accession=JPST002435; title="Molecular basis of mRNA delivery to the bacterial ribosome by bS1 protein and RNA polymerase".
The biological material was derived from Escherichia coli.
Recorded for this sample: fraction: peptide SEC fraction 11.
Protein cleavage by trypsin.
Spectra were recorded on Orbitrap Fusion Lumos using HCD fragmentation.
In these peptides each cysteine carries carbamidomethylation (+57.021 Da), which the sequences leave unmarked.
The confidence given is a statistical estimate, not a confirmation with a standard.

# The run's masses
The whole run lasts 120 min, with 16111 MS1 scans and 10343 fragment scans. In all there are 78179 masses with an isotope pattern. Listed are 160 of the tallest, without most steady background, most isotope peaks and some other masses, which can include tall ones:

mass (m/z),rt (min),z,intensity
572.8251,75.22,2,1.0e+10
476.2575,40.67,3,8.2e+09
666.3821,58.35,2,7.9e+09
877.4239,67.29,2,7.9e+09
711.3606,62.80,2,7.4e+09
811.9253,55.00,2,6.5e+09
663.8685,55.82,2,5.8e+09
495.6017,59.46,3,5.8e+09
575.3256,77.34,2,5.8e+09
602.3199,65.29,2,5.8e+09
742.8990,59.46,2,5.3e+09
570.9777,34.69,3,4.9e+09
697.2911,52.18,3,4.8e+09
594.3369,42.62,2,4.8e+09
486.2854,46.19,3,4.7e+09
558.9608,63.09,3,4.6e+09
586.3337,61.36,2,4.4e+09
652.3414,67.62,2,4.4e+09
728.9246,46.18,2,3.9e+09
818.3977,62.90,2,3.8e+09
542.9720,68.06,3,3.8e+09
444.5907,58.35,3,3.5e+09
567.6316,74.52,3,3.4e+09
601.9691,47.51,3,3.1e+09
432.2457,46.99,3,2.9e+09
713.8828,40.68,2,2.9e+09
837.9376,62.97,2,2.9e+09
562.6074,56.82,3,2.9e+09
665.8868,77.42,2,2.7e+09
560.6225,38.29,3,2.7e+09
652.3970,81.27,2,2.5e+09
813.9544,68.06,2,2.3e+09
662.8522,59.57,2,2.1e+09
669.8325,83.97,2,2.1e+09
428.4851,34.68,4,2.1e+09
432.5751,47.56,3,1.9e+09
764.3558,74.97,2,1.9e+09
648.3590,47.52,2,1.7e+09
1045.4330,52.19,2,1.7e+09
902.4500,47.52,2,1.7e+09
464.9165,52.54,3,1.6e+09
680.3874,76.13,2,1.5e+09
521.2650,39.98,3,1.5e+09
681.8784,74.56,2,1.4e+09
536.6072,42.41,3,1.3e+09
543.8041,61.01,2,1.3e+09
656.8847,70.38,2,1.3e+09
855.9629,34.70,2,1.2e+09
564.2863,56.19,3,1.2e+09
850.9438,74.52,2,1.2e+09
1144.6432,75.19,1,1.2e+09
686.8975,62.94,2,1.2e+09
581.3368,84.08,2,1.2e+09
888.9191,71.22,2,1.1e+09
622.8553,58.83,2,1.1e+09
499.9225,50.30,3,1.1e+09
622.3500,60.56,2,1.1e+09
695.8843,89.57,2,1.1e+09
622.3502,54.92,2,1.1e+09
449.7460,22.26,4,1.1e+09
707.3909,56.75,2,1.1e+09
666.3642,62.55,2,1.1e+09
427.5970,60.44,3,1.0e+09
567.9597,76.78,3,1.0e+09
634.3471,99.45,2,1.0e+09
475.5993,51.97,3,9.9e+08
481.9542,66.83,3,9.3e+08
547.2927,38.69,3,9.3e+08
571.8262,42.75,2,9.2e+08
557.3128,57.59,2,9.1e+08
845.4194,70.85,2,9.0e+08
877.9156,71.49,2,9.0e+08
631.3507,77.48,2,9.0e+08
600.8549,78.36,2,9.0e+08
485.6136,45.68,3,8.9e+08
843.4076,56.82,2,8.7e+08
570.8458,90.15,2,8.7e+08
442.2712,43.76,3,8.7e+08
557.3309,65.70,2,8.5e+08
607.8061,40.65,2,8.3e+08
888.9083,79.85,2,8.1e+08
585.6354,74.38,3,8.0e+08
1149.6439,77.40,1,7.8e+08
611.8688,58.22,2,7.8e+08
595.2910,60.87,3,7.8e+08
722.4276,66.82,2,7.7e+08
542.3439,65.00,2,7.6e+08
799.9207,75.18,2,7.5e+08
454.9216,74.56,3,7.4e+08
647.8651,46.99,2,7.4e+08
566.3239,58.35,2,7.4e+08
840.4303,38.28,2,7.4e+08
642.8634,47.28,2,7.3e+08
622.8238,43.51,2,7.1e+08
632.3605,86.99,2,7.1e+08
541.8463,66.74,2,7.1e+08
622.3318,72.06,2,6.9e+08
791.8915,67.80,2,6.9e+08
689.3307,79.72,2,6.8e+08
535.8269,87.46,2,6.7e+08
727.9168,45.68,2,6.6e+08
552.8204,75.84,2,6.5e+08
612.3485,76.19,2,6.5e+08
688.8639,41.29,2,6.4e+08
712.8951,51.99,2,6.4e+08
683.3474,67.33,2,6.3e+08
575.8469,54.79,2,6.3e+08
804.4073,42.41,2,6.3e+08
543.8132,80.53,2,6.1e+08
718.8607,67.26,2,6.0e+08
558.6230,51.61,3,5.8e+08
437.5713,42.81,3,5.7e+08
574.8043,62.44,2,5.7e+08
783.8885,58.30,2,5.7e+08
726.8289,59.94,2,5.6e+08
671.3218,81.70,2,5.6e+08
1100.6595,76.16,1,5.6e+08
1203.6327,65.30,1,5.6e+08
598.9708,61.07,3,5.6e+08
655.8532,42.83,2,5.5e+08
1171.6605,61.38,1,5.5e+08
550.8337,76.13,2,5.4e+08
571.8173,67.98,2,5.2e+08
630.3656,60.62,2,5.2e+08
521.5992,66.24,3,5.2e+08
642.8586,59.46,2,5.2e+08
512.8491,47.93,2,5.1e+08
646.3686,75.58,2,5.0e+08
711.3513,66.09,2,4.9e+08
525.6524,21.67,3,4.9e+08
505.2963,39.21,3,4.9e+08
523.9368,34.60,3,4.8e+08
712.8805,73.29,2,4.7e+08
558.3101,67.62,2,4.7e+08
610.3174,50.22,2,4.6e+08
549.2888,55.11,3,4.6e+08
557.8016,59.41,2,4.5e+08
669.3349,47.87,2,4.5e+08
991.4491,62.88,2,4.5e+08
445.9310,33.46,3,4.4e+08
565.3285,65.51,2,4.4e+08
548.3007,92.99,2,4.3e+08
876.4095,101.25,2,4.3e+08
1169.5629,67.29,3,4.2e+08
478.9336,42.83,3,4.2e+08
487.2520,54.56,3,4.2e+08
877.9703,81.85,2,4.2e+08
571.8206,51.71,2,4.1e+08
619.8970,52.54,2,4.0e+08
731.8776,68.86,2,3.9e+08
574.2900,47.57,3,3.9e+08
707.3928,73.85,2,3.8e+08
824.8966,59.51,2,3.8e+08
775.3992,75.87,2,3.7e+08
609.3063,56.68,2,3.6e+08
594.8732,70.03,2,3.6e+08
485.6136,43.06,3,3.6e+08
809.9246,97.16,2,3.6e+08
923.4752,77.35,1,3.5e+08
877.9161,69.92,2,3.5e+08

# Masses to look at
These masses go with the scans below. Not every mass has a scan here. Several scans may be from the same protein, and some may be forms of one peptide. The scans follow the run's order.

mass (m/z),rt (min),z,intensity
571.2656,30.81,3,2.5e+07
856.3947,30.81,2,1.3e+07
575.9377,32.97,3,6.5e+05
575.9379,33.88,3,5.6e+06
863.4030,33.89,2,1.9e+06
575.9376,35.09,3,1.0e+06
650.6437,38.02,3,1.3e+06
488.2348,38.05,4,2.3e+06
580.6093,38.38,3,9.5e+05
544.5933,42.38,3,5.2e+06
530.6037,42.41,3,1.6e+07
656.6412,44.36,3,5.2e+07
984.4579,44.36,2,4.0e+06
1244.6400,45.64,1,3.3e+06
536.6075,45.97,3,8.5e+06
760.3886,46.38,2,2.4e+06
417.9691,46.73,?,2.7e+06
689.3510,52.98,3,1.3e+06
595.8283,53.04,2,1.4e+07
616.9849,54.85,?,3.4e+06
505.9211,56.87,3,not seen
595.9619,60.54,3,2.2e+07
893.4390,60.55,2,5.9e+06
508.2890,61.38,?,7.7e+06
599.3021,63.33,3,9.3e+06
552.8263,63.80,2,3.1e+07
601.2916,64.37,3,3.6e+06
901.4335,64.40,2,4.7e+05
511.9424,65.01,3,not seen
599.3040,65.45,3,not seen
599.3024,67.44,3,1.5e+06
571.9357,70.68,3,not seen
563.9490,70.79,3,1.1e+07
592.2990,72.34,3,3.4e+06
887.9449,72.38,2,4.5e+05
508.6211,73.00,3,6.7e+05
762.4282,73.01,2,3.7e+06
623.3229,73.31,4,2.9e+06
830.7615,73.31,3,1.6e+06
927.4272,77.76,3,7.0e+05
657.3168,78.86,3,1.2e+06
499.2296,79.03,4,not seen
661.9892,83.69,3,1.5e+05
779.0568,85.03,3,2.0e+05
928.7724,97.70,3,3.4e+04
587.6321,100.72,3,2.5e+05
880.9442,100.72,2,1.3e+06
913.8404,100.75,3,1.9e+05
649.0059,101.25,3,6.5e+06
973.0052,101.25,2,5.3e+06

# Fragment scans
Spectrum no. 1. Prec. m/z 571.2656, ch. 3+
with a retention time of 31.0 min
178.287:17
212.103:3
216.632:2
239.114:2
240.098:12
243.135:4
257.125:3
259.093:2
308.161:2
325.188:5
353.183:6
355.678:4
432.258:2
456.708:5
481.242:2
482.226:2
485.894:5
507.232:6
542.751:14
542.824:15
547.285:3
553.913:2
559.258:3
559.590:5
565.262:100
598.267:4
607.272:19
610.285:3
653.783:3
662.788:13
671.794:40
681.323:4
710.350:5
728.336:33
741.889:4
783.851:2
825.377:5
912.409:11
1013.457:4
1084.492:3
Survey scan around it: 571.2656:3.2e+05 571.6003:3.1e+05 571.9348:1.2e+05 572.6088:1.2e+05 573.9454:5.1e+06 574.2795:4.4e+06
Proposed peptide: QQIEEATSDYDREK (0.99)
Protein: Chaperonin GroEL (groEL, P0A6F7)
Fragment annotation: 565.262 precursor-H2O^3 | 671.794 y11^2 | 728.336 y12^2 | 607.272 y10^2 | 542.751 y9^2 | 662.788 y11-H2O^2 | 240.098 b2-NH3 | 912.409 y7 | 353.183 b3-NH3 | 507.232 y8^2 | 825.377 y6 | 485.894 y12^3 | 456.708 y7^2 | 710.350 y5 | 1013.457 y8 | 681.323 b6-H2O | 355.678 y5^2 | 598.267 y10-H2O^2 | 243.135 internal-IE | 610.285 b5-H2O | 547.285 y4 | 257.125 b2 | 1084.492 y9 | 259.093 internal-EE | 432.258 y3 | 783.851 y13-NH3^2 | 481.242 b4-H2O | 239.114 b2-H2O | 482.226 b4-NH3 | 216.632 y3^2

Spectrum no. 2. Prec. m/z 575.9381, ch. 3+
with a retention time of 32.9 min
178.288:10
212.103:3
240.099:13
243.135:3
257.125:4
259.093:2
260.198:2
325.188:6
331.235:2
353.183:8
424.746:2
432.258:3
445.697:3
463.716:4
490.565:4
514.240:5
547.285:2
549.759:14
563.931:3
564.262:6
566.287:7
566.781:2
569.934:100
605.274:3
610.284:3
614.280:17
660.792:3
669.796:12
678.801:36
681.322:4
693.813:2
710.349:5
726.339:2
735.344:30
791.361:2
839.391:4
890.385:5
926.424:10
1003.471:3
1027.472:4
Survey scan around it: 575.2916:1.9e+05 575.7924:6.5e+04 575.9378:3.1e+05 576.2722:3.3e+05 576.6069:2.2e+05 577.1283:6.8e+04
Proposed peptide: unknown

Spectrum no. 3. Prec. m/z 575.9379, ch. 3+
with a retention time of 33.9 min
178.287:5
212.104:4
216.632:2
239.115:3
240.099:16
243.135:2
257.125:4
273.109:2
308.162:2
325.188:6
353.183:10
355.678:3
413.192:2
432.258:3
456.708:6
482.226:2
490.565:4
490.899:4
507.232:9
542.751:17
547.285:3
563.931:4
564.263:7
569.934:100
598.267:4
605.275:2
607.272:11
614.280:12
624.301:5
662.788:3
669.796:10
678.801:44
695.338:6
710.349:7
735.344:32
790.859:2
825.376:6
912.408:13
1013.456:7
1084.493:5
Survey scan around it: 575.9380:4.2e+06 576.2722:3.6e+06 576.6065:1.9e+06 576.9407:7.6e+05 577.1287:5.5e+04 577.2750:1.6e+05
Against scan 1, this peptide measures about 14.02 Da heavier. The peaks in common include that scan's y5^2, y6, y7, y7^2, y8, y8^2, y9 and y9^2. Shifted by that mass, divided by the ion's charge: that scan's y10^2 to 614.280, y11^2 to 678.801, y12^2 to 735.344, y12^3 to 490.565.
Proposed peptide: QQIEE[Methyl]ATSDYDREK (0.85) / QQIE[Methyl]EATSDYDREK (0.05)
Same sequence; the site is what is uncertain.
Protein: Chaperonin GroEL (groEL, P0A6F7)
Fragment annotation for the first candidate: 569.934 precursor-H2O^3 | 678.801 y11^2 | 735.344 y12^2 | 542.751 y9^2 | 240.099 b2-NH3 | 912.408 y7 | 614.280 y10^2 | 669.796 y11-H2O^2 | 353.183 b3-NH3 | 507.232 y8^2 | 710.349 y5 | 1013.456 y8 | 825.376 y6 | 695.338 b6-H2O | 456.708 y7^2 | 624.301 b5-H2O | 1084.493 y9 | 490.899 y12^3 M+1 | 257.125 b2 | 490.565 y12^3 | 355.678 y5^2 | 432.258 y3 | 547.285 y4 | 239.115 b2-H2O | 605.275 y10-H2O^2 | 243.135 internal-IE | 482.226 b4-NH3 | 273.109 internal-EE[Methyl] | 216.632 y3^2 | 790.859 y13-NH3^2 | 413.192 y6^2

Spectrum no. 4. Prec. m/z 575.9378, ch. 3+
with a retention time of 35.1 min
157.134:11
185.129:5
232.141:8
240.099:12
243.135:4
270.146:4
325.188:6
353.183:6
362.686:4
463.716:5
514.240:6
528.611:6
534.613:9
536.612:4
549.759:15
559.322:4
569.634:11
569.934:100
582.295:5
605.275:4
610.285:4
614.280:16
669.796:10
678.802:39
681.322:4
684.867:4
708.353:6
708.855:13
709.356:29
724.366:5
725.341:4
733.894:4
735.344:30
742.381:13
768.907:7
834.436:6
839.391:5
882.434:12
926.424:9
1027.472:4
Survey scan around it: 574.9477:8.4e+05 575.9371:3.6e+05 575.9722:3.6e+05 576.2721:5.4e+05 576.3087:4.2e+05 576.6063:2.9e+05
Proposed peptide: not identified

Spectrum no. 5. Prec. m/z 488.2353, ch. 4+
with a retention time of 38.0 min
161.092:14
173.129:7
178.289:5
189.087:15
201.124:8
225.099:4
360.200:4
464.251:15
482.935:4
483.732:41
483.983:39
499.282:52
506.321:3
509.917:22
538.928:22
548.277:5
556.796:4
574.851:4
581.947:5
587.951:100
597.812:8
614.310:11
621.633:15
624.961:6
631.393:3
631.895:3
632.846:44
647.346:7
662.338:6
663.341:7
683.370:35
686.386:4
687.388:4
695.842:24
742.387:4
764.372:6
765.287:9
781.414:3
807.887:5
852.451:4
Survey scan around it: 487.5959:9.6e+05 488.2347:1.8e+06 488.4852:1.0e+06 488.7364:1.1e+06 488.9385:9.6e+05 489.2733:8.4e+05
Proposed peptide: STFSHYDDVRPGEVGQR (0.99)
Protein: Large ribosomal subunit assembly factor BipA (bipA, P0A3B3)
Fragment annotation: 587.951 y15^3 | 499.282 y9^2 | 483.732 precursor-H2O^4 | 483.983 precursor-NH3^4 | 695.842 y12^2 | 538.928 y14^3 | 509.917 y13^3 | 621.633 y16^3 | 189.087 b2 | 161.092 a2 | 614.310 y11^2 | 764.372 y13^2 | 548.277 y10-NH3^2 | 807.887 y14^2 | 742.387 y7 | 556.796 y10^2 | 360.200 y3 | 225.099 internal-SH

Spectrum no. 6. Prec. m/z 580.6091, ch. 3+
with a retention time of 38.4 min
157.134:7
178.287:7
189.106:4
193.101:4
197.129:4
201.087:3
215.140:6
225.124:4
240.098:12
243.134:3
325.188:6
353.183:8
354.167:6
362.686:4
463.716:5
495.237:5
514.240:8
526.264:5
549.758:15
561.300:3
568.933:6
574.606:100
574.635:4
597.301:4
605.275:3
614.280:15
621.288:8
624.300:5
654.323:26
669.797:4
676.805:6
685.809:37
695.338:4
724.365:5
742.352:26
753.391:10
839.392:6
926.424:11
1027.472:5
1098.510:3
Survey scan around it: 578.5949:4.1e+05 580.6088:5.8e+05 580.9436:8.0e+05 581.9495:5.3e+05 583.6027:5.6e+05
Proposed peptide: QQIE[Methyl]EATSDYDRE[Methyl]K (0.30) / QQIEE[Methyl]ATSDYDRE[Methyl]K (0.15) / QQIE[Methyl]EATSDYDR[Methyl]EK (0.15) / QQIE[Methyl]EATSDYD[Methyl]REK (0.10)
Same sequence; the site is what is uncertain.
Protein: Chaperonin GroEL (groEL, P0A6F7), if the peptide is right
Fragment annotation for the first candidate: 574.606 precursor-H2O^3 | 685.809 y11^2 | 742.352 y12^2 | 549.758 y9^2 | 614.280 y10^2 | 240.098 b2-NH3 | 926.424 y7 | 353.183 b3-NH3 | 514.240 y8^2 | 839.392 y6 | 676.805 y11-H2O^2 | 1027.472 y8 | 624.300 b5-H2O | 463.716 y7^2 | 724.365 y5 | 495.237 y12^3 | 362.686 y5^2 | 695.338 b6-H2O | 1098.510 y9 | 605.275 y10-H2O^2 | 561.300 y4 | 201.087 internal-EA

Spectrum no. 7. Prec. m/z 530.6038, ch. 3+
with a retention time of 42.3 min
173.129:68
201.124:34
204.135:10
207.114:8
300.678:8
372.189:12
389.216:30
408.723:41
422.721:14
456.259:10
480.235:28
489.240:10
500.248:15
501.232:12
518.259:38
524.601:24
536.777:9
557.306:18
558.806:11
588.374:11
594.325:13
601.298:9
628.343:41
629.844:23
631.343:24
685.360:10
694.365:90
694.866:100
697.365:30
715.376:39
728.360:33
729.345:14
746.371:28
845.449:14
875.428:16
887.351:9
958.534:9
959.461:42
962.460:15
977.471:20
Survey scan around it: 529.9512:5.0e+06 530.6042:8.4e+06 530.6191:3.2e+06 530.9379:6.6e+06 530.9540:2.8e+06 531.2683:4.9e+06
Proposed peptide: LRGETASFD[Dehydrated]IEANGK (0.45) / LRGETAS[Dehydrated]FDIEANGK (0.10)
Same sequence; the site is what is uncertain.
Protein: DNA-directed RNA polymerase subunit beta (rpoB, P0A8V4), if the peptide is right
Fragment annotation for the first candidate: 959.461 b9 | 628.343 b6 | 715.376 b7 | 518.259 y5 | 728.360 y7 | 697.365 b7-H2O | 389.216 y4 | 480.235 b9^2 | 524.601 precursor-H2O^3 | 631.343 y6 | 557.306 b5 | 875.428 y8 | 500.248 y5-H2O | 962.460 y9 | 422.721 b8-H2O^2 | 501.232 y5-NH3 | 372.189 y4-NH3 | 204.135 y2 | 456.259 b4 | 536.777 b10^2 | 601.298 b11^2

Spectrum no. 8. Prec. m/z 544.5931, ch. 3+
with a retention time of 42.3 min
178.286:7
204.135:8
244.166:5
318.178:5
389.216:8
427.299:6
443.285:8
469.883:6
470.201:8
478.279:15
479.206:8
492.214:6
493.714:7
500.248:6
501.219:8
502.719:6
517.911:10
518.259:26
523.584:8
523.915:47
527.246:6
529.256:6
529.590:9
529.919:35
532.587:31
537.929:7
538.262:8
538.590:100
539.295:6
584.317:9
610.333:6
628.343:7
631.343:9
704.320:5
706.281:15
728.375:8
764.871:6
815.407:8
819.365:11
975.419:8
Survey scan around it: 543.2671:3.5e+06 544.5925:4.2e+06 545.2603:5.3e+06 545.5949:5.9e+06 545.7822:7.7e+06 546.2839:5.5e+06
Proposed peptide: LRGETASFDIEANGK + an aluminium ion in place of three protons (+23.958 Da) (site open) (0.40)
Protein: DNA-directed RNA polymerase subunit beta (rpoB, P0A8V4), if the peptide is right
Fragment annotation: 538.590 precursor-H2O^3 | 518.259 y5 | 631.343 y6 | 204.135 y2 | 501.219 b9^2 | 389.216 y4 | 493.714 y9-H2O^2 | 628.343 b6 | 610.333 b6-H2O | 539.295 b5-H2O | 500.248 y5-H2O | 492.214 b9-H2O^2 | 502.719 y9^2 | 318.178 y3

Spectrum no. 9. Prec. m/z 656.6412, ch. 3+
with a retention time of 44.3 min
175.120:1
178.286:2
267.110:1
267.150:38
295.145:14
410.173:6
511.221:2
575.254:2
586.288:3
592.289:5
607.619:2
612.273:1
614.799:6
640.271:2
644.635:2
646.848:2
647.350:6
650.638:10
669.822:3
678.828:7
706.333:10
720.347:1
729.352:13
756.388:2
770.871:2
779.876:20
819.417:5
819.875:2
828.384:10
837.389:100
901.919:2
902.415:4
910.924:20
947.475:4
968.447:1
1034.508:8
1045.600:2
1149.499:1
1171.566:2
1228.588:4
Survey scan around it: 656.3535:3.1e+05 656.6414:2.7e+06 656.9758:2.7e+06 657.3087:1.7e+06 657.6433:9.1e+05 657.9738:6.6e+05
Proposed peptide: FFDTTQGHSQINGCTVR (0.99)
Protein: Tryptophanase (tnaA, Q8XB34)
Fragment annotation: 837.389 y15^2 | 267.150 a2 | 779.876 y14^2 | 910.924 y16^2 | 295.145 b2 | 729.352 y13^2 | 828.384 y15-H2O^2 | 650.638 precursor-H2O^3 | 706.333 y6 | 1034.508 y9 | 678.828 y12^2 | 614.799 y11^2 | 410.173 b3 | 592.289 y5 | 819.417 y7 | 1228.588 y11 | 947.475 y8 | 902.415 y16-NH3^2 | 586.288 y10^2 | 669.822 y12-H2O^2 | 770.871 y14-H2O^2 | 901.919 y16-H2O^2 | 511.221 b4 | 1171.566 y10 | 575.254 b10^2 | 607.619 y16^3 | 1149.499 b10 | 720.347 y13-H2O^2 | 175.120 y1 | 612.273 b5

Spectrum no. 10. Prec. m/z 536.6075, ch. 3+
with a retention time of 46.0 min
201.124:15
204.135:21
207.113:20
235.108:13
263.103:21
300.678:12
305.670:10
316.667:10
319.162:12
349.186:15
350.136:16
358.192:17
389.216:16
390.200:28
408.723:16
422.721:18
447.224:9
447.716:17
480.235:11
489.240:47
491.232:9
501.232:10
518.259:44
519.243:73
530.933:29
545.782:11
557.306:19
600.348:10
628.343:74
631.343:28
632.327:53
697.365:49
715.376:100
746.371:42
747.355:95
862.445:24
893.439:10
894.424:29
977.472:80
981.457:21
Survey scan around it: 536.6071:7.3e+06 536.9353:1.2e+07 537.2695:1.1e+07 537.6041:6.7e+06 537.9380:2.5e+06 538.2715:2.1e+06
Proposed peptide: LRGETASFDIEANGK (0.99)
Protein: DNA-directed RNA polymerase subunit beta (rpoB, P0A8V4)
Fragment annotation: 715.376 b7 | 977.472 b9 | 628.343 b6 | 697.365 b7-H2O | 489.240 b9^2 | 518.259 y5 | 746.371 y7 | 530.933 precursor-NH3^3 | 631.343 y6 | 862.445 b8 | 263.103 internal-FD | 204.135 y2 | 207.113 internal-SF-CO | 557.306 b5 | 422.721 b8-H2O^2 | 358.192 b7^2 | 389.216 y4 | 350.136 internal-SFD | 349.186 b7-H2O^2 | 235.108 internal-SF | 545.782 b10^2 | 480.235 b9-H2O^2 | 600.348 a6 | 893.439 y8 | 501.232 y5-NH3 | 305.670 b6-H2O^2 | 447.224 y8^2

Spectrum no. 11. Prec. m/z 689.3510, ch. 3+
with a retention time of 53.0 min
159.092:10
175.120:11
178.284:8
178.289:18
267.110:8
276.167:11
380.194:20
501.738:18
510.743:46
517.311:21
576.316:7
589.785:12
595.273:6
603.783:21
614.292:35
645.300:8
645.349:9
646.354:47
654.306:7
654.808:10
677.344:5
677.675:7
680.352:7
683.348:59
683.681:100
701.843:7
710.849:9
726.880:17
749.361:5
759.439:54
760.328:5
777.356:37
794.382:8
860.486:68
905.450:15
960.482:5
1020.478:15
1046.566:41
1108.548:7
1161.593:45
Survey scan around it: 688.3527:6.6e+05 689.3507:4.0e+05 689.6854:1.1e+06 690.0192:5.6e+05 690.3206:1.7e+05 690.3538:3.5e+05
Proposed peptide: QREAEYKDWTIEQITR (0.99)
Protein: Tryptophanase (tnaA, Q8XB34)
Fragment annotation: 683.681 precursor-NH3^3 | 860.486 y7 | 683.348 precursor-H2O^3 | 759.439 y6 | 646.354 y5 | 510.743 b8^2 | 1161.593 y9 | 1046.566 y8 | 777.356 b6 | 614.292 b5 | 603.783 b9^2 | 517.311 y4 | 501.738 b8-H2O^2 | 726.880 y11^2 | 905.450 b7 | 1020.478 b8 | 175.120 y1 | 276.167 y2 | 654.808 b10^2 M+1 | 159.092 imm W | 710.849 b11^2 | 645.349 y10^2 | 645.300 b10-H2O^2 | 654.306 b10^2 | 701.843 b11-H2O^2 | 595.273 b9-NH3^2 | 749.361 a6 | 960.482 y15-H2O^2 | 760.328 b6-NH3

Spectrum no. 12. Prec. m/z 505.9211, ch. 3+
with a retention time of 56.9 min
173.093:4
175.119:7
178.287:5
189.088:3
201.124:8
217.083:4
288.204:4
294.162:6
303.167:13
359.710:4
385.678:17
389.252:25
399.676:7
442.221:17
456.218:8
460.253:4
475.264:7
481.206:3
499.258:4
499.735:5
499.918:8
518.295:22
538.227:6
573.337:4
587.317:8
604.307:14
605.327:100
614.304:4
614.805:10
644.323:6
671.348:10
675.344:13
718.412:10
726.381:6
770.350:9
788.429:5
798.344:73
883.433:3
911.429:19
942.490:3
Proposed peptide: DLDHGPYISETLR (0.99)
Protein: DNA-directed RNA polymerase subunit beta (rpoB, P0A8V4)
Fragment annotation: 605.327 y5 | 798.344 b7 | 389.252 y3 | 518.295 y4 | 911.429 b8 | 303.167 y5^2 | 718.412 y6 | 770.350 a7 | 499.918 precursor-H2O^3 | 201.124 a2 | 456.218 b8^2 | 587.317 y5-H2O | 399.676 b7^2 | 175.119 y1 | 644.323 y11^2 | 294.162 y5-H2O^2 | 538.227 b5 | 499.735 b9^2 | 359.710 y6^2 | 217.083 internal-SE | 288.204 y2 | 481.206 b4 | 189.088 internal-SE-CO | 883.433 a8

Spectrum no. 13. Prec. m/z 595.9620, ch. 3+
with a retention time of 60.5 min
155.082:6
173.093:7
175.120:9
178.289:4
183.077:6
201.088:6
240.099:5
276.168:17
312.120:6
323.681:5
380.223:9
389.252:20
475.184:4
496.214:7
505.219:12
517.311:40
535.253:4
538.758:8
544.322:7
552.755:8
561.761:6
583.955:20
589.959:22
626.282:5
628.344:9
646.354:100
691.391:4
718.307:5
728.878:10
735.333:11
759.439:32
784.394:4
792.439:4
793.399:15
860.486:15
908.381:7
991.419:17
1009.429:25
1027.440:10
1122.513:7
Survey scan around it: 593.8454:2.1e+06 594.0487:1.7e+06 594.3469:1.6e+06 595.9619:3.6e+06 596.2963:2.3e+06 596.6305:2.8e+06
Compared with scan 11, the neutral mass is about 280.17 Da lighter. The peaks in common include scan 11's y1, y2, y4, y5, y6 and y7.
Proposed peptide: EAEYKDW[Trp->Kynurenin]TIEQITR (0.90)
Protein: Tryptophanase (tnaA, Q8XB34)
Fragment annotation: 646.354 y5 | 517.311 y4 | 759.439 y6 | 1009.429 b8-H2O | 589.959 precursor-H2O^3 | 389.252 y3 | 276.168 y2 | 793.399 y12^2 | 860.486 y7 | 505.219 b8-H2O^2 | 728.878 y11^2 | 1027.440 b8 | 380.223 y6^2 | 175.120 y1 | 628.344 y5-H2O | 908.381 b7-H2O | 1122.513 b9-H2O | 173.093 a2 | 183.077 b2-H2O | 201.088 b2 | 312.120 b3-H2O | 561.761 b9-H2O^2 | 323.681 y5^2 | 718.307 b6-H2O | 626.282 b10-H2O^2 | 535.253 internal-KDW[Trp->Kynurenin]T | 475.184 b4-H2O | 784.394 y12-H2O^2

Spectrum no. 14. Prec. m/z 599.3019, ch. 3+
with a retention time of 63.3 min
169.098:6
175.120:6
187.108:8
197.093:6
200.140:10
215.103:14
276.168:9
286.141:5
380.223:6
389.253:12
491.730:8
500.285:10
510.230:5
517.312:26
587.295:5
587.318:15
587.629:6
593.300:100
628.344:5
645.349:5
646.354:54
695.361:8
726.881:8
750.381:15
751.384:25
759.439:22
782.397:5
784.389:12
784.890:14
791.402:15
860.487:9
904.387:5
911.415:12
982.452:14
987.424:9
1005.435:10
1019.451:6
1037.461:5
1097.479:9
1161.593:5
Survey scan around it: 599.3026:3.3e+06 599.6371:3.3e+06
Compared with scan 13, this peptide measures about 10.02 Da heavier. The peaks in common include that scan's y1, y2, y3, y4, y5, y6, y6^2 and y7. Shifted by that mass: scan 13's b8 to 1037.461.
Proposed peptide: E[Methyl]AEYKDWTIEQITR (0.90)
Protein: Tryptophanase (tnaA, Q8XB34)
Fragment annotation: 593.300 precursor-H2O^3 | 646.354 y5 | 517.312 y4 | 759.439 y6 | 791.402 y12^2 | 215.103 b2 | 389.253 y3 | 500.285 y4-NH3 | 276.168 y2 | 860.487 y7 | 187.108 a2 | 726.881 y11^2 | 197.093 b2-H2O | 175.120 y1 | 380.223 y6^2 | 1019.451 b8-H2O | 645.349 y10^2 | 782.397 y12-H2O^2 | 1037.461 b8 | 1161.593 y9 | 628.344 y5-H2O | 510.230 b8-H2O^2

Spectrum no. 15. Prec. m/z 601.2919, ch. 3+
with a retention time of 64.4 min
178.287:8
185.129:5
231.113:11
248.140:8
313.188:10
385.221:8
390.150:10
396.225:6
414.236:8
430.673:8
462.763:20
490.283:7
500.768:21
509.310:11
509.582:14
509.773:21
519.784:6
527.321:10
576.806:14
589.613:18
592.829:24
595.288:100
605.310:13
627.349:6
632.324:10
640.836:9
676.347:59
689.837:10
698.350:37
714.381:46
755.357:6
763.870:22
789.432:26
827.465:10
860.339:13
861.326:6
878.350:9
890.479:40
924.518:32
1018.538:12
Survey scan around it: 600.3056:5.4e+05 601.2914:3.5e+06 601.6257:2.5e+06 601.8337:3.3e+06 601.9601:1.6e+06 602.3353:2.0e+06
Proposed peptide: QFMDQNNPLSEITHK (0.99)
Protein: DNA-directed RNA polymerase subunit beta (rpoB, P0A8V4)
Fragment annotation: 595.288 precursor-H2O^3 | 714.381 y6 | 698.350 y12^2 | 924.518 y8 | 763.870 y13^2 | 462.763 y8^2 | 509.582 y13^3 | 576.806 y10^2 | 860.339 b7-H2O | 632.324 y11-NH3^2 | 390.150 b3-NH3 | 689.837 y12-NH3^2 | 827.465 y7 | 640.836 y11^2 | 878.350 b7 | 414.236 y7^2 | 385.221 y3 | 248.140 a2 | 861.326 b7-NH3 | 627.349 y5 | 755.357 y13-NH3^2 | 519.784 y9^2

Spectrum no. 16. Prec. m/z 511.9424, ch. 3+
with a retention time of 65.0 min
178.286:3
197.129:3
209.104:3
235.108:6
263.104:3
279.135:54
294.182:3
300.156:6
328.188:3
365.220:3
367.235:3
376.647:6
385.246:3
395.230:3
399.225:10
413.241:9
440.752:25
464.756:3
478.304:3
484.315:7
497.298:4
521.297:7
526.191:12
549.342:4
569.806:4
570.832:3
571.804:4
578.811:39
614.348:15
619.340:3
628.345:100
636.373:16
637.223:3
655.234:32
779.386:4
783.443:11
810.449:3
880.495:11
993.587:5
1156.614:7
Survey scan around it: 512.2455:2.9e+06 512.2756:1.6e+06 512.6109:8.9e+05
Proposed peptide: DFGKRPQVLDVPY (0.85)
Protein: DNA-directed RNA polymerase subunit beta (rpoB, P0A8V4)
Fragment annotation: 628.345 b11^2 | 279.135 y2 | 578.811 b10^2 | 521.297 b9^2 | 1156.614 b10 | 235.108 a2 | 569.806 b10-H2O^2 | 619.340 b11-H2O^2 | 464.756 b8^2 | 197.129 internal-VP | 328.188 internal-VLD | 263.104 b2

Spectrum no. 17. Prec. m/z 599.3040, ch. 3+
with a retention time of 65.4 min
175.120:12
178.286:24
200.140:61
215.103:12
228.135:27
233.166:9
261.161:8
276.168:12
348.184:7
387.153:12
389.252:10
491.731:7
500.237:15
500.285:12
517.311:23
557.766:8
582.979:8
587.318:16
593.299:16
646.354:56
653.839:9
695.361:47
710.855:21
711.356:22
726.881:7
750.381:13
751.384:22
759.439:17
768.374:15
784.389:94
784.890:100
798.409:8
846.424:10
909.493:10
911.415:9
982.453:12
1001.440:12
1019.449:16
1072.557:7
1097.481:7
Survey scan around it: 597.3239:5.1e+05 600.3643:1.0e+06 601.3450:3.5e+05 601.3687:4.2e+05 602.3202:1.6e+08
The same precursor as scan 14, but 2 min later. A modification may sit on another residue here, which would move the fragments between the two sites. The peaks in common include scan 14's y1, y2, y3, y4, y5, y6 and y11^2.
Proposed peptide: EAE[Methyl]YKDWTIEQITR (0.50) / E[Methyl]AEYKDWTIEQITR (0.35)
Same sequence; the site is what is uncertain.
Protein: Tryptophanase (tnaA, Q8XB34)
Fragment annotation for the first candidate: 646.354 y5 | 517.311 y4 | 759.439 y6 | 1019.449 b8-H2O | 593.299 precursor-H2O^3 | 175.120 y1 | 500.285 y4-NH3 | 276.168 y2 | 389.252 y3 | 798.409 y12^2 | 726.881 y11^2

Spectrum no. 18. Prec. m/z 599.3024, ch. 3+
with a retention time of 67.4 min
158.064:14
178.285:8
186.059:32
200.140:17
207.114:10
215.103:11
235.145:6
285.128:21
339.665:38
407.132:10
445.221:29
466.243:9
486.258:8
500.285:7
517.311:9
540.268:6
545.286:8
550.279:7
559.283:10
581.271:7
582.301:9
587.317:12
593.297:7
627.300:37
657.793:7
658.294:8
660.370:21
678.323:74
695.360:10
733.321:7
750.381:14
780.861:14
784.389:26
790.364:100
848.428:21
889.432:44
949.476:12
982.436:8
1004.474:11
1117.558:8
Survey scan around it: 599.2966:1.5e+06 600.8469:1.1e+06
Proposed peptide: EAEYKDWTIE[Methyl]QITR (0.35)
Protein: Tryptophanase (tnaA, Q8XB34), if the peptide is right
Fragment annotation: 660.370 y5 | 517.311 y4 | 500.285 y4-NH3 | 593.297 precursor-H2O^3

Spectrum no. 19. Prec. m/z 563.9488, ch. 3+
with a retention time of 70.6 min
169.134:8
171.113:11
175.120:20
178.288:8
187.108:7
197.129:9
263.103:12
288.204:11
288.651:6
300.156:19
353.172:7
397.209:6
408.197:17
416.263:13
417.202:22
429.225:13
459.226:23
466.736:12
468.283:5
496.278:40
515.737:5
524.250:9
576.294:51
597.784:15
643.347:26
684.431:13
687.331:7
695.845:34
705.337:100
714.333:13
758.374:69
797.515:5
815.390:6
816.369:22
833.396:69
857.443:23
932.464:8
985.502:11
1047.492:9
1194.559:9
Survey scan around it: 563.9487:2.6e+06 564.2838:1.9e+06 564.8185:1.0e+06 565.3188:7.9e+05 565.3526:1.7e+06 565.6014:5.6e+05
Proposed peptide: LGEPVFDVQECQIR (0.99)
Protein: DNA-directed RNA polymerase subunit beta (rpoB, P0A8V4)
Fragment annotation: 705.337 y5 | 758.374 b7 | 833.396 y6 | 576.294 y4 | 496.278 b5 | 695.845 y11^2 | 643.347 b6 | 857.443 b8 | 459.226 internal-PVFD | 816.369 y6-NH3 | 417.202 y6^2 | 175.120 y1 | 300.156 b3 | 408.197 y6-H2O^2 | 597.784 y9^2 | 416.263 y3 | 263.103 internal-FD | 466.736 y7^2 | 985.502 b9 | 288.204 y2 | 171.113 b2 | 1194.559 y9 | 1047.492 y8 | 524.250 y8^2 | 197.129 internal-PV | 169.134 internal-PV-CO | 932.464 y7 | 687.331 y5-H2O | 353.172 y5^2 | 397.209 b4 | 815.390 y6-H2O | 288.651 y4^2 | 515.737 y8-NH3^2 | 468.283 a5

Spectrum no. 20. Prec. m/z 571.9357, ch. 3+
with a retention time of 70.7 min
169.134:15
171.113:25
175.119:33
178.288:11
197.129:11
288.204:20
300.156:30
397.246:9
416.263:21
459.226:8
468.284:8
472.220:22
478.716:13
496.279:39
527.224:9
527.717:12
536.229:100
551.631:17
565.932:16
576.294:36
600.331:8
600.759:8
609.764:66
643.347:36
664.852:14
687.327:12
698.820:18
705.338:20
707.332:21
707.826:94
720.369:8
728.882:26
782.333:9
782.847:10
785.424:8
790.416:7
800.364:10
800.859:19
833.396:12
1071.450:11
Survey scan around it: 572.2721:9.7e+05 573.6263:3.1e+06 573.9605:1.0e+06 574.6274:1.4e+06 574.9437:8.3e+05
Relative to scan 19, this peptide measures about 23.96 Da heavier. The peaks in common include that scan's b5, b6, y1, y2, y3, y4, y5 and y6. Shifted by that mass, divided by the ion's charge: scan 19's b7 to 782.333, y8 to 1071.450, y8^2 to 536.229, y9^2 to 609.764, y11^2 to 707.826.
Proposed peptide: LGEPVFDVQECQIR + an aluminium ion in place of three protons (+23.958 Da) (site open) (0.90)
Protein: DNA-directed RNA polymerase subunit beta (rpoB, P0A8V4)
Fragment annotation: 536.229 y8^2 | 707.826 y11^2 | 609.764 y9^2 | 496.279 b5 | 576.294 y4 | 643.347 b6 | 175.119 y1 | 300.156 b3 | 171.113 b2 | 472.220 y11^3 | 416.263 y3 | 705.338 y5 | 288.204 y2 | 800.859 y13^2 | 698.820 y11-H2O^2 | 565.932 precursor-H2O^3 | 169.134 internal-PV-CO | 833.396 y6 | 527.717 y8-NH3^2 | 687.327 y5-H2O | 1071.450 y8 | 197.129 internal-PV | 782.333 b7 | 527.224 y8-H2O^2 | 468.284 a5 | 600.759 y9-H2O^2

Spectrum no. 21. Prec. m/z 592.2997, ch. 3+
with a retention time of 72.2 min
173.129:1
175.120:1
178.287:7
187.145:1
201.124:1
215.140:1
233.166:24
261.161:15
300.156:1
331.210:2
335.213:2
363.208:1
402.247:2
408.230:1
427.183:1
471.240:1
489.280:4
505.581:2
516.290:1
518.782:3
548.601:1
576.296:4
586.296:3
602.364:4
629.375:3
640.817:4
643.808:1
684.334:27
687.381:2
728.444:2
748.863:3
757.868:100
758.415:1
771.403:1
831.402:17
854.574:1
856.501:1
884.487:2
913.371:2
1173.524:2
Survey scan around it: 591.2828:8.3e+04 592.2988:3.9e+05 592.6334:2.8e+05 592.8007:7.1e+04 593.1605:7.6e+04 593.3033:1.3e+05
Proposed peptide: LFFSEDRYDLSAVGR (0.99)
Protein: DNA-directed RNA polymerase subunit beta (rpoB, P0A8V4)
Fragment annotation: 757.868 y13^2 | 684.334 y12^2 | 233.166 a2 | 831.402 y14^2 | 261.161 b2 | 576.296 y10^2 | 489.280 y5 | 640.817 y11^2 | 602.364 y6 | 586.296 precursor-H2O^3 | 748.863 y13-H2O^2 | 518.782 y9^2 | 402.247 y4 | 505.581 y13^3 | 1173.524 b9 | 331.210 y3 | 175.120 y1 | 643.808 b10^2 | 408.230 b3 | 201.124 internal-LS | 173.129 internal-LS-CO

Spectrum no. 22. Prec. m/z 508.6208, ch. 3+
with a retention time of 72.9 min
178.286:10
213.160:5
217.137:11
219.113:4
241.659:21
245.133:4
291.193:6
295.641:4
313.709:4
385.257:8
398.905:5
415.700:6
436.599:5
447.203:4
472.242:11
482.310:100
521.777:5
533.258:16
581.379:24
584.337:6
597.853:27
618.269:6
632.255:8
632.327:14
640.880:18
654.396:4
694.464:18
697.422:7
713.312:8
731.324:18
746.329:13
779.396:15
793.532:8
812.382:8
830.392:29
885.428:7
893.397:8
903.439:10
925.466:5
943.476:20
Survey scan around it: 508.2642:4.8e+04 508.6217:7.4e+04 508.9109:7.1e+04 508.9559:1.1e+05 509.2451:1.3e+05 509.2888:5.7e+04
Proposed peptide: ASGTDEAVVLVPPIR (0.90)
Protein: Large ribosomal subunit assembly factor BipA (bipA, P0A3B3)
Fragment annotation: 482.310 y4 | 830.392 b9 | 581.379 y5 | 241.659 y4^2 | 943.476 b10 | 694.464 y6 | 731.324 b8 | 812.382 b9-H2O | 713.312 b8-H2O | 632.255 b7 | 793.532 y7 | 385.257 y3 | 291.193 y5^2 | 213.160 internal-VL | 925.466 b10-H2O

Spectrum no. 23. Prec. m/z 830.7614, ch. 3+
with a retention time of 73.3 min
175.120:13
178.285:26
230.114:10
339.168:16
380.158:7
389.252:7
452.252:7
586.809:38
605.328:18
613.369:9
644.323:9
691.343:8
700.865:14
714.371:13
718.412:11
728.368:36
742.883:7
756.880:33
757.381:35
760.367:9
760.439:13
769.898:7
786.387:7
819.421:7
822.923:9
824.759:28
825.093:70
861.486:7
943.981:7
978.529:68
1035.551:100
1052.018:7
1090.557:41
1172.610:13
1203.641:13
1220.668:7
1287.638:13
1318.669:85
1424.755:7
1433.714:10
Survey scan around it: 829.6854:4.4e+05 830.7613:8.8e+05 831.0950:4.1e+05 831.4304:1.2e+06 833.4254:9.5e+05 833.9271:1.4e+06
Relative to scan 12, this peptide measures about 974.52 Da heavier. Recurring here: scan 12's y1, y3, y5, y6 and y11^2.
Proposed peptide: RIETLFTNDLDHGPYISETLR (0.99)
Protein: DNA-directed RNA polymerase subunit beta (rpoB, P0A8V4)
Fragment annotation: 1035.551 y9 | 1318.669 b11 | 825.093 precursor-NH3^3 | 978.529 y8 | 1090.557 b9 | 586.809 y10^2 | 728.368 b12^2 | 757.381 b13^2 M+1 | 756.880 b13^2 | 824.759 precursor-H2O^3 | 605.328 y5 | 700.865 y12^2 | 175.120 y1 | 1172.610 y10 | 760.439 b6 | 1203.641 b10 | 1287.638 y11 | 718.412 y6 | 644.323 y11^2 | 613.369 b5 | 861.486 b7 | 389.252 y3

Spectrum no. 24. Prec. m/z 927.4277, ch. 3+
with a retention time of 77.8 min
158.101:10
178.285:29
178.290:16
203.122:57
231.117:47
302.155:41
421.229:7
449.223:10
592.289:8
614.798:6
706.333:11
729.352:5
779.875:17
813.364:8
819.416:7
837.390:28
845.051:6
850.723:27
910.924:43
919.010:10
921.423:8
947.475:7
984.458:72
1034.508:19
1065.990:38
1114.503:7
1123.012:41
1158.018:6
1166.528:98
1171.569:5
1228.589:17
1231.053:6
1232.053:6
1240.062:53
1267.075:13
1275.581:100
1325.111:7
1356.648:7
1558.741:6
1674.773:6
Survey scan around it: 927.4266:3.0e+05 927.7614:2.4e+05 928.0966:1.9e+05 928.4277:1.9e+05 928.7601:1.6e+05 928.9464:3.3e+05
Relative to scan 9, this peptide measures about 812.36 Da heavier. Recurring here: scan 9's y9, y10, y11, y11^2, y13^2, y14^2, y15^2 and y16^2.
Proposed peptide: MVAFSNYFFDTTQGHSQINGCTVR (0.99)
Protein: Tryptophanase (tnaA, Q8XB34)
Fragment annotation: 1275.581 y22^2 | 1166.528 y20^2 | 984.458 y17^2 | 203.122 a2 | 1240.062 y21^2 | 231.117 b2 | 910.924 y16^2 | 302.155 b3 | 1123.012 y19^2 | 1065.990 y18^2 | 837.390 y15^2 | 850.723 y22^3 | 1034.508 y9 | 779.875 y14^2 | 1228.589 y11 | 1267.075 y22-NH3^2 | 706.333 y6 | 449.223 b4 | 813.364 b7 | 592.289 y5 | 921.423 precursor-H2O^3 | 421.229 a4 | 819.416 y7 | 947.475 y8 | 1114.503 b20-H2O^2 | 1325.111 y23^2 | 1356.648 y12 | 1158.018 y20-NH3^2 | 614.798 y11^2 | 1558.741 y14 | 1231.053 y21-H2O^2 | 729.352 y13^2 | 1171.569 y10

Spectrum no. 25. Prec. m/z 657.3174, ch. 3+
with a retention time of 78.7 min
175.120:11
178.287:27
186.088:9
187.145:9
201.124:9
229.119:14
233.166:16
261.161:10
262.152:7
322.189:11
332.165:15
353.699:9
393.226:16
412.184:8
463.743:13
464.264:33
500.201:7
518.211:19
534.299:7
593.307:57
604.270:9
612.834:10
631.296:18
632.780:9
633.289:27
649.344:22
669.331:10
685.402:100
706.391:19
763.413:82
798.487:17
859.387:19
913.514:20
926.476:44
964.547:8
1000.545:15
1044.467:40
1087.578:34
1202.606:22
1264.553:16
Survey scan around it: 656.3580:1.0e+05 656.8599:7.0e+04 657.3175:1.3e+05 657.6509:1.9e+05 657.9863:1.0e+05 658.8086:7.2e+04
Proposed peptide: FIEQDPEGQYGLEAAFR (0.99)
Protein: DNA-directed RNA polymerase subunit beta (rpoB, P0A8V4)
Fragment annotation: 763.413 y7 | 593.307 y5 | 926.476 y8 | 1044.467 b9 | 464.264 y4 | 633.289 b5 | 859.387 b7 | 706.391 y6 | 1264.553 b11 | 393.226 y3 | 233.166 a2 | 463.743 y8^2 | 175.120 y1 | 322.189 y2 | 669.331 y12^2 | 261.161 b2 | 186.088 internal-GQ | 353.699 y6^2 | 412.184 internal-PEGQ

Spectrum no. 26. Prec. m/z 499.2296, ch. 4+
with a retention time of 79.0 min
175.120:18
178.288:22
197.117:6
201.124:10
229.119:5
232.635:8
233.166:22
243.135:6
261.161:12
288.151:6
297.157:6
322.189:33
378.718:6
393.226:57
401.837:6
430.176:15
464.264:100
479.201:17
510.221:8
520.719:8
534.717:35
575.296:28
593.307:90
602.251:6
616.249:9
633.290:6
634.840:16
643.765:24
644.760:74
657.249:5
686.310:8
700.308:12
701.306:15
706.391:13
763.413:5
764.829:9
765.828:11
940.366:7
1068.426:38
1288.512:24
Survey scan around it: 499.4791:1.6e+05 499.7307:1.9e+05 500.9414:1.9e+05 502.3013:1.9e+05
Compared with scan 25, this peptide measures about 23.96 Da heavier. Shared peaks include that scan's b5, y1, y2, y3, y4, y5, y6 and y7. Moved by the same mass: scan 25's b9 to 1068.426, b11 to 1288.512.
Proposed peptide: FIEQDPEGQYGLEAAFR plus an aluminium ion in place of three protons (+23.958 Da), site not determined (0.90)
Protein: DNA-directed RNA polymerase subunit beta (rpoB, P0A8V4)
Fragment annotation: 464.264 y4 | 593.307 y5 | 393.226 y3 | 1068.426 b9 | 322.189 y2 | 575.296 y5-H2O | 1288.512 b11 | 233.166 a2 | 175.120 y1 | 706.391 y6 | 261.161 b2 | 232.635 y4^2 | 940.366 b8 | 288.151 y5-H2O^2 | 197.117 y3^2 | 633.290 b5 | 243.135 internal-IE | 297.157 y5^2 | 763.413 y7

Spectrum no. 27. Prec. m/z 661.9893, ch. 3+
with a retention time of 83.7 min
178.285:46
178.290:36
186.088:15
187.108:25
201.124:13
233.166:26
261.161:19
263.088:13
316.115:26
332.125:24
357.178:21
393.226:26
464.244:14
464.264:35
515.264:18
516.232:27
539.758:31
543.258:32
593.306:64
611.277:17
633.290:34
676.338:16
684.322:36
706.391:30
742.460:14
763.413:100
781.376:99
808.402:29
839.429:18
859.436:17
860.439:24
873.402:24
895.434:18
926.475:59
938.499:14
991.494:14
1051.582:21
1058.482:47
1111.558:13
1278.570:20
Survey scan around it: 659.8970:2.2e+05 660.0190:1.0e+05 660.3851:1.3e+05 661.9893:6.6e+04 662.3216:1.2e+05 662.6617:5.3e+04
Compared with scan 25, the neutral mass is about 14.02 Da heavier. Recurring here: scan 25's b2, b5, y3, y4, y5, y6, y7 and y8. Shifted by that mass, divided by the ion's charge: that scan's b7 to 873.402, b9 to 1058.482, b11 to 1278.570, y12^2 to 676.338.
Proposed peptide: FIEQDPE[Methyl]GQYGLEAAFR (0.85)
Protein: DNA-directed RNA polymerase subunit beta (rpoB, P0A8V4)
Fragment annotation: 763.413 y7 | 593.306 y5 | 926.475 y8 | 1058.482 b9 | 464.264 y4 | 633.290 b5 | 706.391 y6 | 393.226 y3 | 233.166 a2 | 873.402 b7 | 1278.570 b11 | 261.161 b2 | 676.338 y12^2 | 186.088 internal-GQ | 1111.558 y10

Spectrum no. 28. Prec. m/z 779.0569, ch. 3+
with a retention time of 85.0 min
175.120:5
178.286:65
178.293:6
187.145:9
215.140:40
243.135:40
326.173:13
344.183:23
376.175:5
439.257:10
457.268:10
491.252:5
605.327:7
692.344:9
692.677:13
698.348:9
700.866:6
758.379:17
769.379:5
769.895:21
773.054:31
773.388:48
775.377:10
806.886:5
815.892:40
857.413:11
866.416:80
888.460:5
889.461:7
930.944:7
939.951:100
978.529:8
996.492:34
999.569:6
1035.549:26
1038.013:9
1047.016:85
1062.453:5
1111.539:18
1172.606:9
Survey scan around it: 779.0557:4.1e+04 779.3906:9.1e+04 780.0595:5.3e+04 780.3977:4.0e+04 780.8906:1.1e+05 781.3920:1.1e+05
Against scan 23, this peptide measures about 155.11 Da lighter. Recurring here: that scan's y1, y5, y8, y9, y10 and y12^2.
Proposed peptide: IETLFTN[Deamidated]DLDHGPYISETLR (0.99)
Protein: DNA-directed RNA polymerase subunit beta (rpoB, P0A8V4)
Fragment annotation: 939.951 y16^2 | 1047.016 y18^2 | 866.416 y15^2 | 773.388 precursor-NH3^3 | 815.892 y14^2 | 243.135 b2 | 215.140 a2 | 996.492 y17^2 | 773.054 precursor-H2O^3 | 1035.549 y9 | 344.183 b3 | 1111.539 y19^2 | 758.379 y13^2 | 326.173 b3-H2O | 857.413 b15-NH3^2 | 439.257 b4-H2O | 457.268 b4 | 1038.013 y18-H2O^2 | 1172.606 y10 | 698.348 y18^3 | 978.529 y8 | 605.327 y5 | 930.944 y16-H2O^2 | 700.866 y12^2 | 175.120 y1 | 491.252 internal-ETLF | 806.886 y14-H2O^2

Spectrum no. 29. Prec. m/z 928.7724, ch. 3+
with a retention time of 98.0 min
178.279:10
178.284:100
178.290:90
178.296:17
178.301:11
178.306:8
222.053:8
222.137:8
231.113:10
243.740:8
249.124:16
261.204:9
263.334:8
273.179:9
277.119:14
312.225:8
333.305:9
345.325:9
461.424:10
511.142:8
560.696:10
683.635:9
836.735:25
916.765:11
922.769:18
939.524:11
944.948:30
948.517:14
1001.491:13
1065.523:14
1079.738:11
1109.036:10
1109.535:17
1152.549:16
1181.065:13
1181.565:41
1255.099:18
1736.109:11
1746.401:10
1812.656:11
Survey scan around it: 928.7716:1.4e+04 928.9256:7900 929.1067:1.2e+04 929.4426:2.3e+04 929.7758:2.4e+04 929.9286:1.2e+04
Proposed peptide: EFFGSSQLSQFMDQNNPLSEITHK (0.90)
Protein: DNA-directed RNA polymerase subunit beta (rpoB, P0A8V4)
Fragment annotation: 944.948 y16^2 | 836.735 y22^3 | 922.769 precursor-H2O^3 | 1109.535 y19^2 M+1 | 249.124 a2 | 1152.549 y20^2 | 1065.523 y18^2 | 277.119 b2 | 1181.065 y21^2 | 1001.491 y17^2 | 1109.036 y19^2

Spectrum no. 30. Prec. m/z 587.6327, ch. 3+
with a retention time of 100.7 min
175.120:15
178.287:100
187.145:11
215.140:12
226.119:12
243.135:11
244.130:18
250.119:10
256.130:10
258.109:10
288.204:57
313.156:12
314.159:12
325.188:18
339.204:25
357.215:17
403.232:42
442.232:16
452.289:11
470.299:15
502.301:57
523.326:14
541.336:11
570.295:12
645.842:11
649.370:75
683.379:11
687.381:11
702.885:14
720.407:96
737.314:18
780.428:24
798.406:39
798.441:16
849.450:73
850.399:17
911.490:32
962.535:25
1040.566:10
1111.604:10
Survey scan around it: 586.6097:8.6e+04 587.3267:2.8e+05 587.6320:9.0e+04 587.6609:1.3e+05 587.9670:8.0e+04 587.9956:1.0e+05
Proposed peptide: NYTTEQILDLFFEK (0.90)
Protein: DNA-directed RNA polymerase subunit beta (rpoB, P0A8V4)
Fragment annotation: 798.406 y6 | 911.490 y7 | 737.314 b6 | 850.399 b7 | 570.295 y4 | 683.379 y5 | 250.119 a2

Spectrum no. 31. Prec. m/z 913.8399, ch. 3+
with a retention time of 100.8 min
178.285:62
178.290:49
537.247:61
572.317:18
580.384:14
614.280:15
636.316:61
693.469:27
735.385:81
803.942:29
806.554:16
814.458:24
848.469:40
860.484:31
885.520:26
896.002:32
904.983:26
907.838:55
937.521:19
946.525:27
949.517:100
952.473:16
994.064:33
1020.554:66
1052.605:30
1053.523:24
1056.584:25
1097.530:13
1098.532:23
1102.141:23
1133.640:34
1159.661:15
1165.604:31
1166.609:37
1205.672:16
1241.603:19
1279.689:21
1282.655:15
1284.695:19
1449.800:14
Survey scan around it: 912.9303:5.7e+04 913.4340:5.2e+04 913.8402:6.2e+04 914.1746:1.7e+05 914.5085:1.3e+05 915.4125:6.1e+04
Proposed peptide: AGKPLLIIAEDVEGEALATLVVNTM[Oxidation]R (0.90)
Protein: Chaperonin GroEL (groEL, P0A6F7)
Fragment annotation: 949.517 y8 | 735.385 y6 | 1020.554 y9 | 537.247 y4 | 636.316 y5 | 907.838 precursor-H2O^3 | 848.469 y7 | 1133.640 y10 | 994.064 b20-H2O^2 | 896.002 b18^2 | 860.484 b17^2 | 1052.605 b21^2 | 803.942 b16^2 | 946.525 b19^2 | 693.469 b7 | 885.520 y8-CH4SO | 1102.141 b22^2 | 937.521 b19-H2O^2 | 572.317 y5-CH4SO | 806.554 b8 | 580.384 b6

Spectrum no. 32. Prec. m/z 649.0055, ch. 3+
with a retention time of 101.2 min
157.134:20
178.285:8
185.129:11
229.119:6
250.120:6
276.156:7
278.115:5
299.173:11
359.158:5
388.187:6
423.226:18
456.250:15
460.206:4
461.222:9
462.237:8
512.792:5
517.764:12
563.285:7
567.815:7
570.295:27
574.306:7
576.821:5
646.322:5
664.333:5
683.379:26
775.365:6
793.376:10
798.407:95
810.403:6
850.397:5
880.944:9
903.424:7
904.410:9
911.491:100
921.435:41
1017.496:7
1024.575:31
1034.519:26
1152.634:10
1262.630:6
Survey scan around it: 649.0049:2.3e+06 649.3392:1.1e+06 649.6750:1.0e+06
Compared with scan 30, this peptide measures about 184.12 Da heavier. Shared peaks include scan 30's y4, y5, y6 and y7. Shifted by that mass: that scan's b6 to 921.435 (b8 here), b7 to 1034.519 (b9 here).
Proposed peptide: ALNYTTEQILDLFFEK (0.99)
Protein: DNA-directed RNA polymerase subunit beta (rpoB, P0A8V4)
Fragment annotation: 911.491 y7 | 798.407 y6 | 921.435 b8 | 1024.575 y8 | 570.295 y4 | 683.379 y5 | 1034.519 b9 | 157.134 a2 | 423.226 y3 | 456.250 y7^2 | 185.129 b2 | 299.173 b3 | 793.376 b7 | 1152.634 y9 | 880.944 y14^2 | 904.410 b8-NH3 | 462.237 b4 | 567.815 y9-H2O^2 | 276.156 y2 | 903.424 b8-H2O | 563.285 b5 | 1017.496 b9-NH3 | 775.365 b7-H2O | 250.120 internal-NY-CO | 229.119 internal-LD | 1262.630 b11 | 278.115 internal-NY | 512.792 y8^2 | 646.322 b6-H2O | 576.821 y9^2 | 359.158 internal-TEQ | 664.333 b6 | 460.206 internal-TTEQ

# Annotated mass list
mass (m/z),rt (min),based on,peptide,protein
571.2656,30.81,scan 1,QQIEEATSDYDREK,groEL
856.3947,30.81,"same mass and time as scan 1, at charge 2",QQIEEATSDYDREK,groEL
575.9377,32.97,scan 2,unlabelled,-
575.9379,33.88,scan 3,QQIEE[Methyl]ATSDYDREK (site uncertain),groEL
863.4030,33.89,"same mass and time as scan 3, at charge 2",QQIEE[Methyl]ATSDYDREK (site uncertain),groEL
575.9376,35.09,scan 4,unlabelled,-
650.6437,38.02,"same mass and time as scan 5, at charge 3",STFSHYDDVRPGEVGQR,bipA
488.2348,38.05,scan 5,STFSHYDDVRPGEVGQR,bipA
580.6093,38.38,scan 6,QQIE[Methyl]EATSDYDRE[Methyl]K (only a guess),"groEL, if the peptide is right"
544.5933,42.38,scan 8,"LRGETASFDIEANGK plus an aluminium ion in place of three protons (+23.958 Da), site not determined (only a guess)","rpoB, if the peptide is right"
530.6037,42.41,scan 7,LRGETASFD[Dehydrated]IEANGK (only a guess),"rpoB, if the peptide is right"
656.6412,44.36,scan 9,FFDTTQGHSQINGCTVR,tnaA
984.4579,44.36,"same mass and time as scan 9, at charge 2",FFDTTQGHSQINGCTVR,tnaA
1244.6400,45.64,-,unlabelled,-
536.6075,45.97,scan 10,LRGETASFDIEANGK,rpoB
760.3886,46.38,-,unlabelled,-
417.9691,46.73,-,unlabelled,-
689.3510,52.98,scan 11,QREAEYKDWTIEQITR,tnaA
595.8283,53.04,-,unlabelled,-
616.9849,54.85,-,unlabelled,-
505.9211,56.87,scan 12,DLDHGPYISETLR,rpoB
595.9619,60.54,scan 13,EAEYKDW[Trp->Kynurenin]TIEQITR,tnaA
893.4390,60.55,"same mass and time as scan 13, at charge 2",EAEYKDW[Trp->Kynurenin]TIEQITR,tnaA
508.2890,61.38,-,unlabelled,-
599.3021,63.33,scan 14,E[Methyl]AEYKDWTIEQITR,tnaA
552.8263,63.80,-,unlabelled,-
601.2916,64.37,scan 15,QFMDQNNPLSEITHK,rpoB
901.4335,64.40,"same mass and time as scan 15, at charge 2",QFMDQNNPLSEITHK,rpoB
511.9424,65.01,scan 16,DFGKRPQVLDVPY,rpoB
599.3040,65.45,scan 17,EAE[Methyl]YKDWTIEQITR (site uncertain),tnaA
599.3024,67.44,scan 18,EAEYKDWTIE[Methyl]QITR (only a guess),"tnaA, if the peptide is right"
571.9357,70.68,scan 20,LGEPVFDVQECQIR with an aluminium ion in place of three protons (+23.958 Da); the site is not settled,rpoB
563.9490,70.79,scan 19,LGEPVFDVQECQIR,rpoB
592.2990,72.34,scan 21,LFFSEDRYDLSAVGR,rpoB
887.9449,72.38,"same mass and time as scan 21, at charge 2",LFFSEDRYDLSAVGR,rpoB
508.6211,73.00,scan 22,ASGTDEAVVLVPPIR,bipA
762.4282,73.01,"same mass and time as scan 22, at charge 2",ASGTDEAVVLVPPIR,bipA
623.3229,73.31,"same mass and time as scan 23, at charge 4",RIETLFTNDLDHGPYISETLR,rpoB
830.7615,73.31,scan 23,RIETLFTNDLDHGPYISETLR,rpoB
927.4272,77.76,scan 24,MVAFSNYFFDTTQGHSQINGCTVR,tnaA
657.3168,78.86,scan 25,FIEQDPEGQYGLEAAFR,rpoB
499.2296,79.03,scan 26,"FIEQDPEGQYGLEAAFR plus an aluminium ion in place of three protons (+23.958 Da), site not determined",rpoB
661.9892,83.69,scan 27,FIEQDPE[Methyl]GQYGLEAAFR,rpoB
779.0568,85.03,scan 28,IETLFTN[Deamidated]DLDHGPYISETLR,rpoB
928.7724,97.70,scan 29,EFFGSSQLSQFMDQNNPLSEITHK,rpoB
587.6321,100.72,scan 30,NYTTEQILDLFFEK,rpoB
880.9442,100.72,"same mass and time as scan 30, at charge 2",NYTTEQILDLFFEK,rpoB
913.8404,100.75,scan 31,AGKPLLIIAEDVEGEALATLVVNTM[Oxidation]R,groEL
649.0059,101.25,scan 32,ALNYTTEQILDLFFEK,rpoB
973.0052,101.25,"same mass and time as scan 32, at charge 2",ALNYTTEQILDLFFEK,rpoB

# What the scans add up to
- Scans 1, 3 and 31: 2 peptides of Chaperonin GroEL (groEL, P0A6F7). These scans cover residues 243-268 and 351-364 of its 548 residues. Scan 6 may belong here too.
- Scans 5 and 22: 2 peptides of Large ribosomal subunit assembly factor BipA (bipA, P0A3B3). These scans cover residues 467-483 and 548-562 of its 607 residues.
- Scans 9, 11, 13, 14, 17 and 24: 4 peptides of Tryptophanase (tnaA, Q8XB34). These scans cover residues 128-151 and 240-255 of its 471 residues. Scan 18 may belong here too.
- Scans 10, 12, 15, 16, 19, 20, 21, 23, 25, 26, 27, 28, 29, 30 and 32: 12 peptides of DNA-directed RNA polymerase subunit beta (rpoB, P0A8V4). These scans cover residues 14-26, 38-54, 75-88, 212-227, 246-260, 332-352, 388-402 and 504-527 of its 1342 residues. Scans 7 and 8 may belong here too.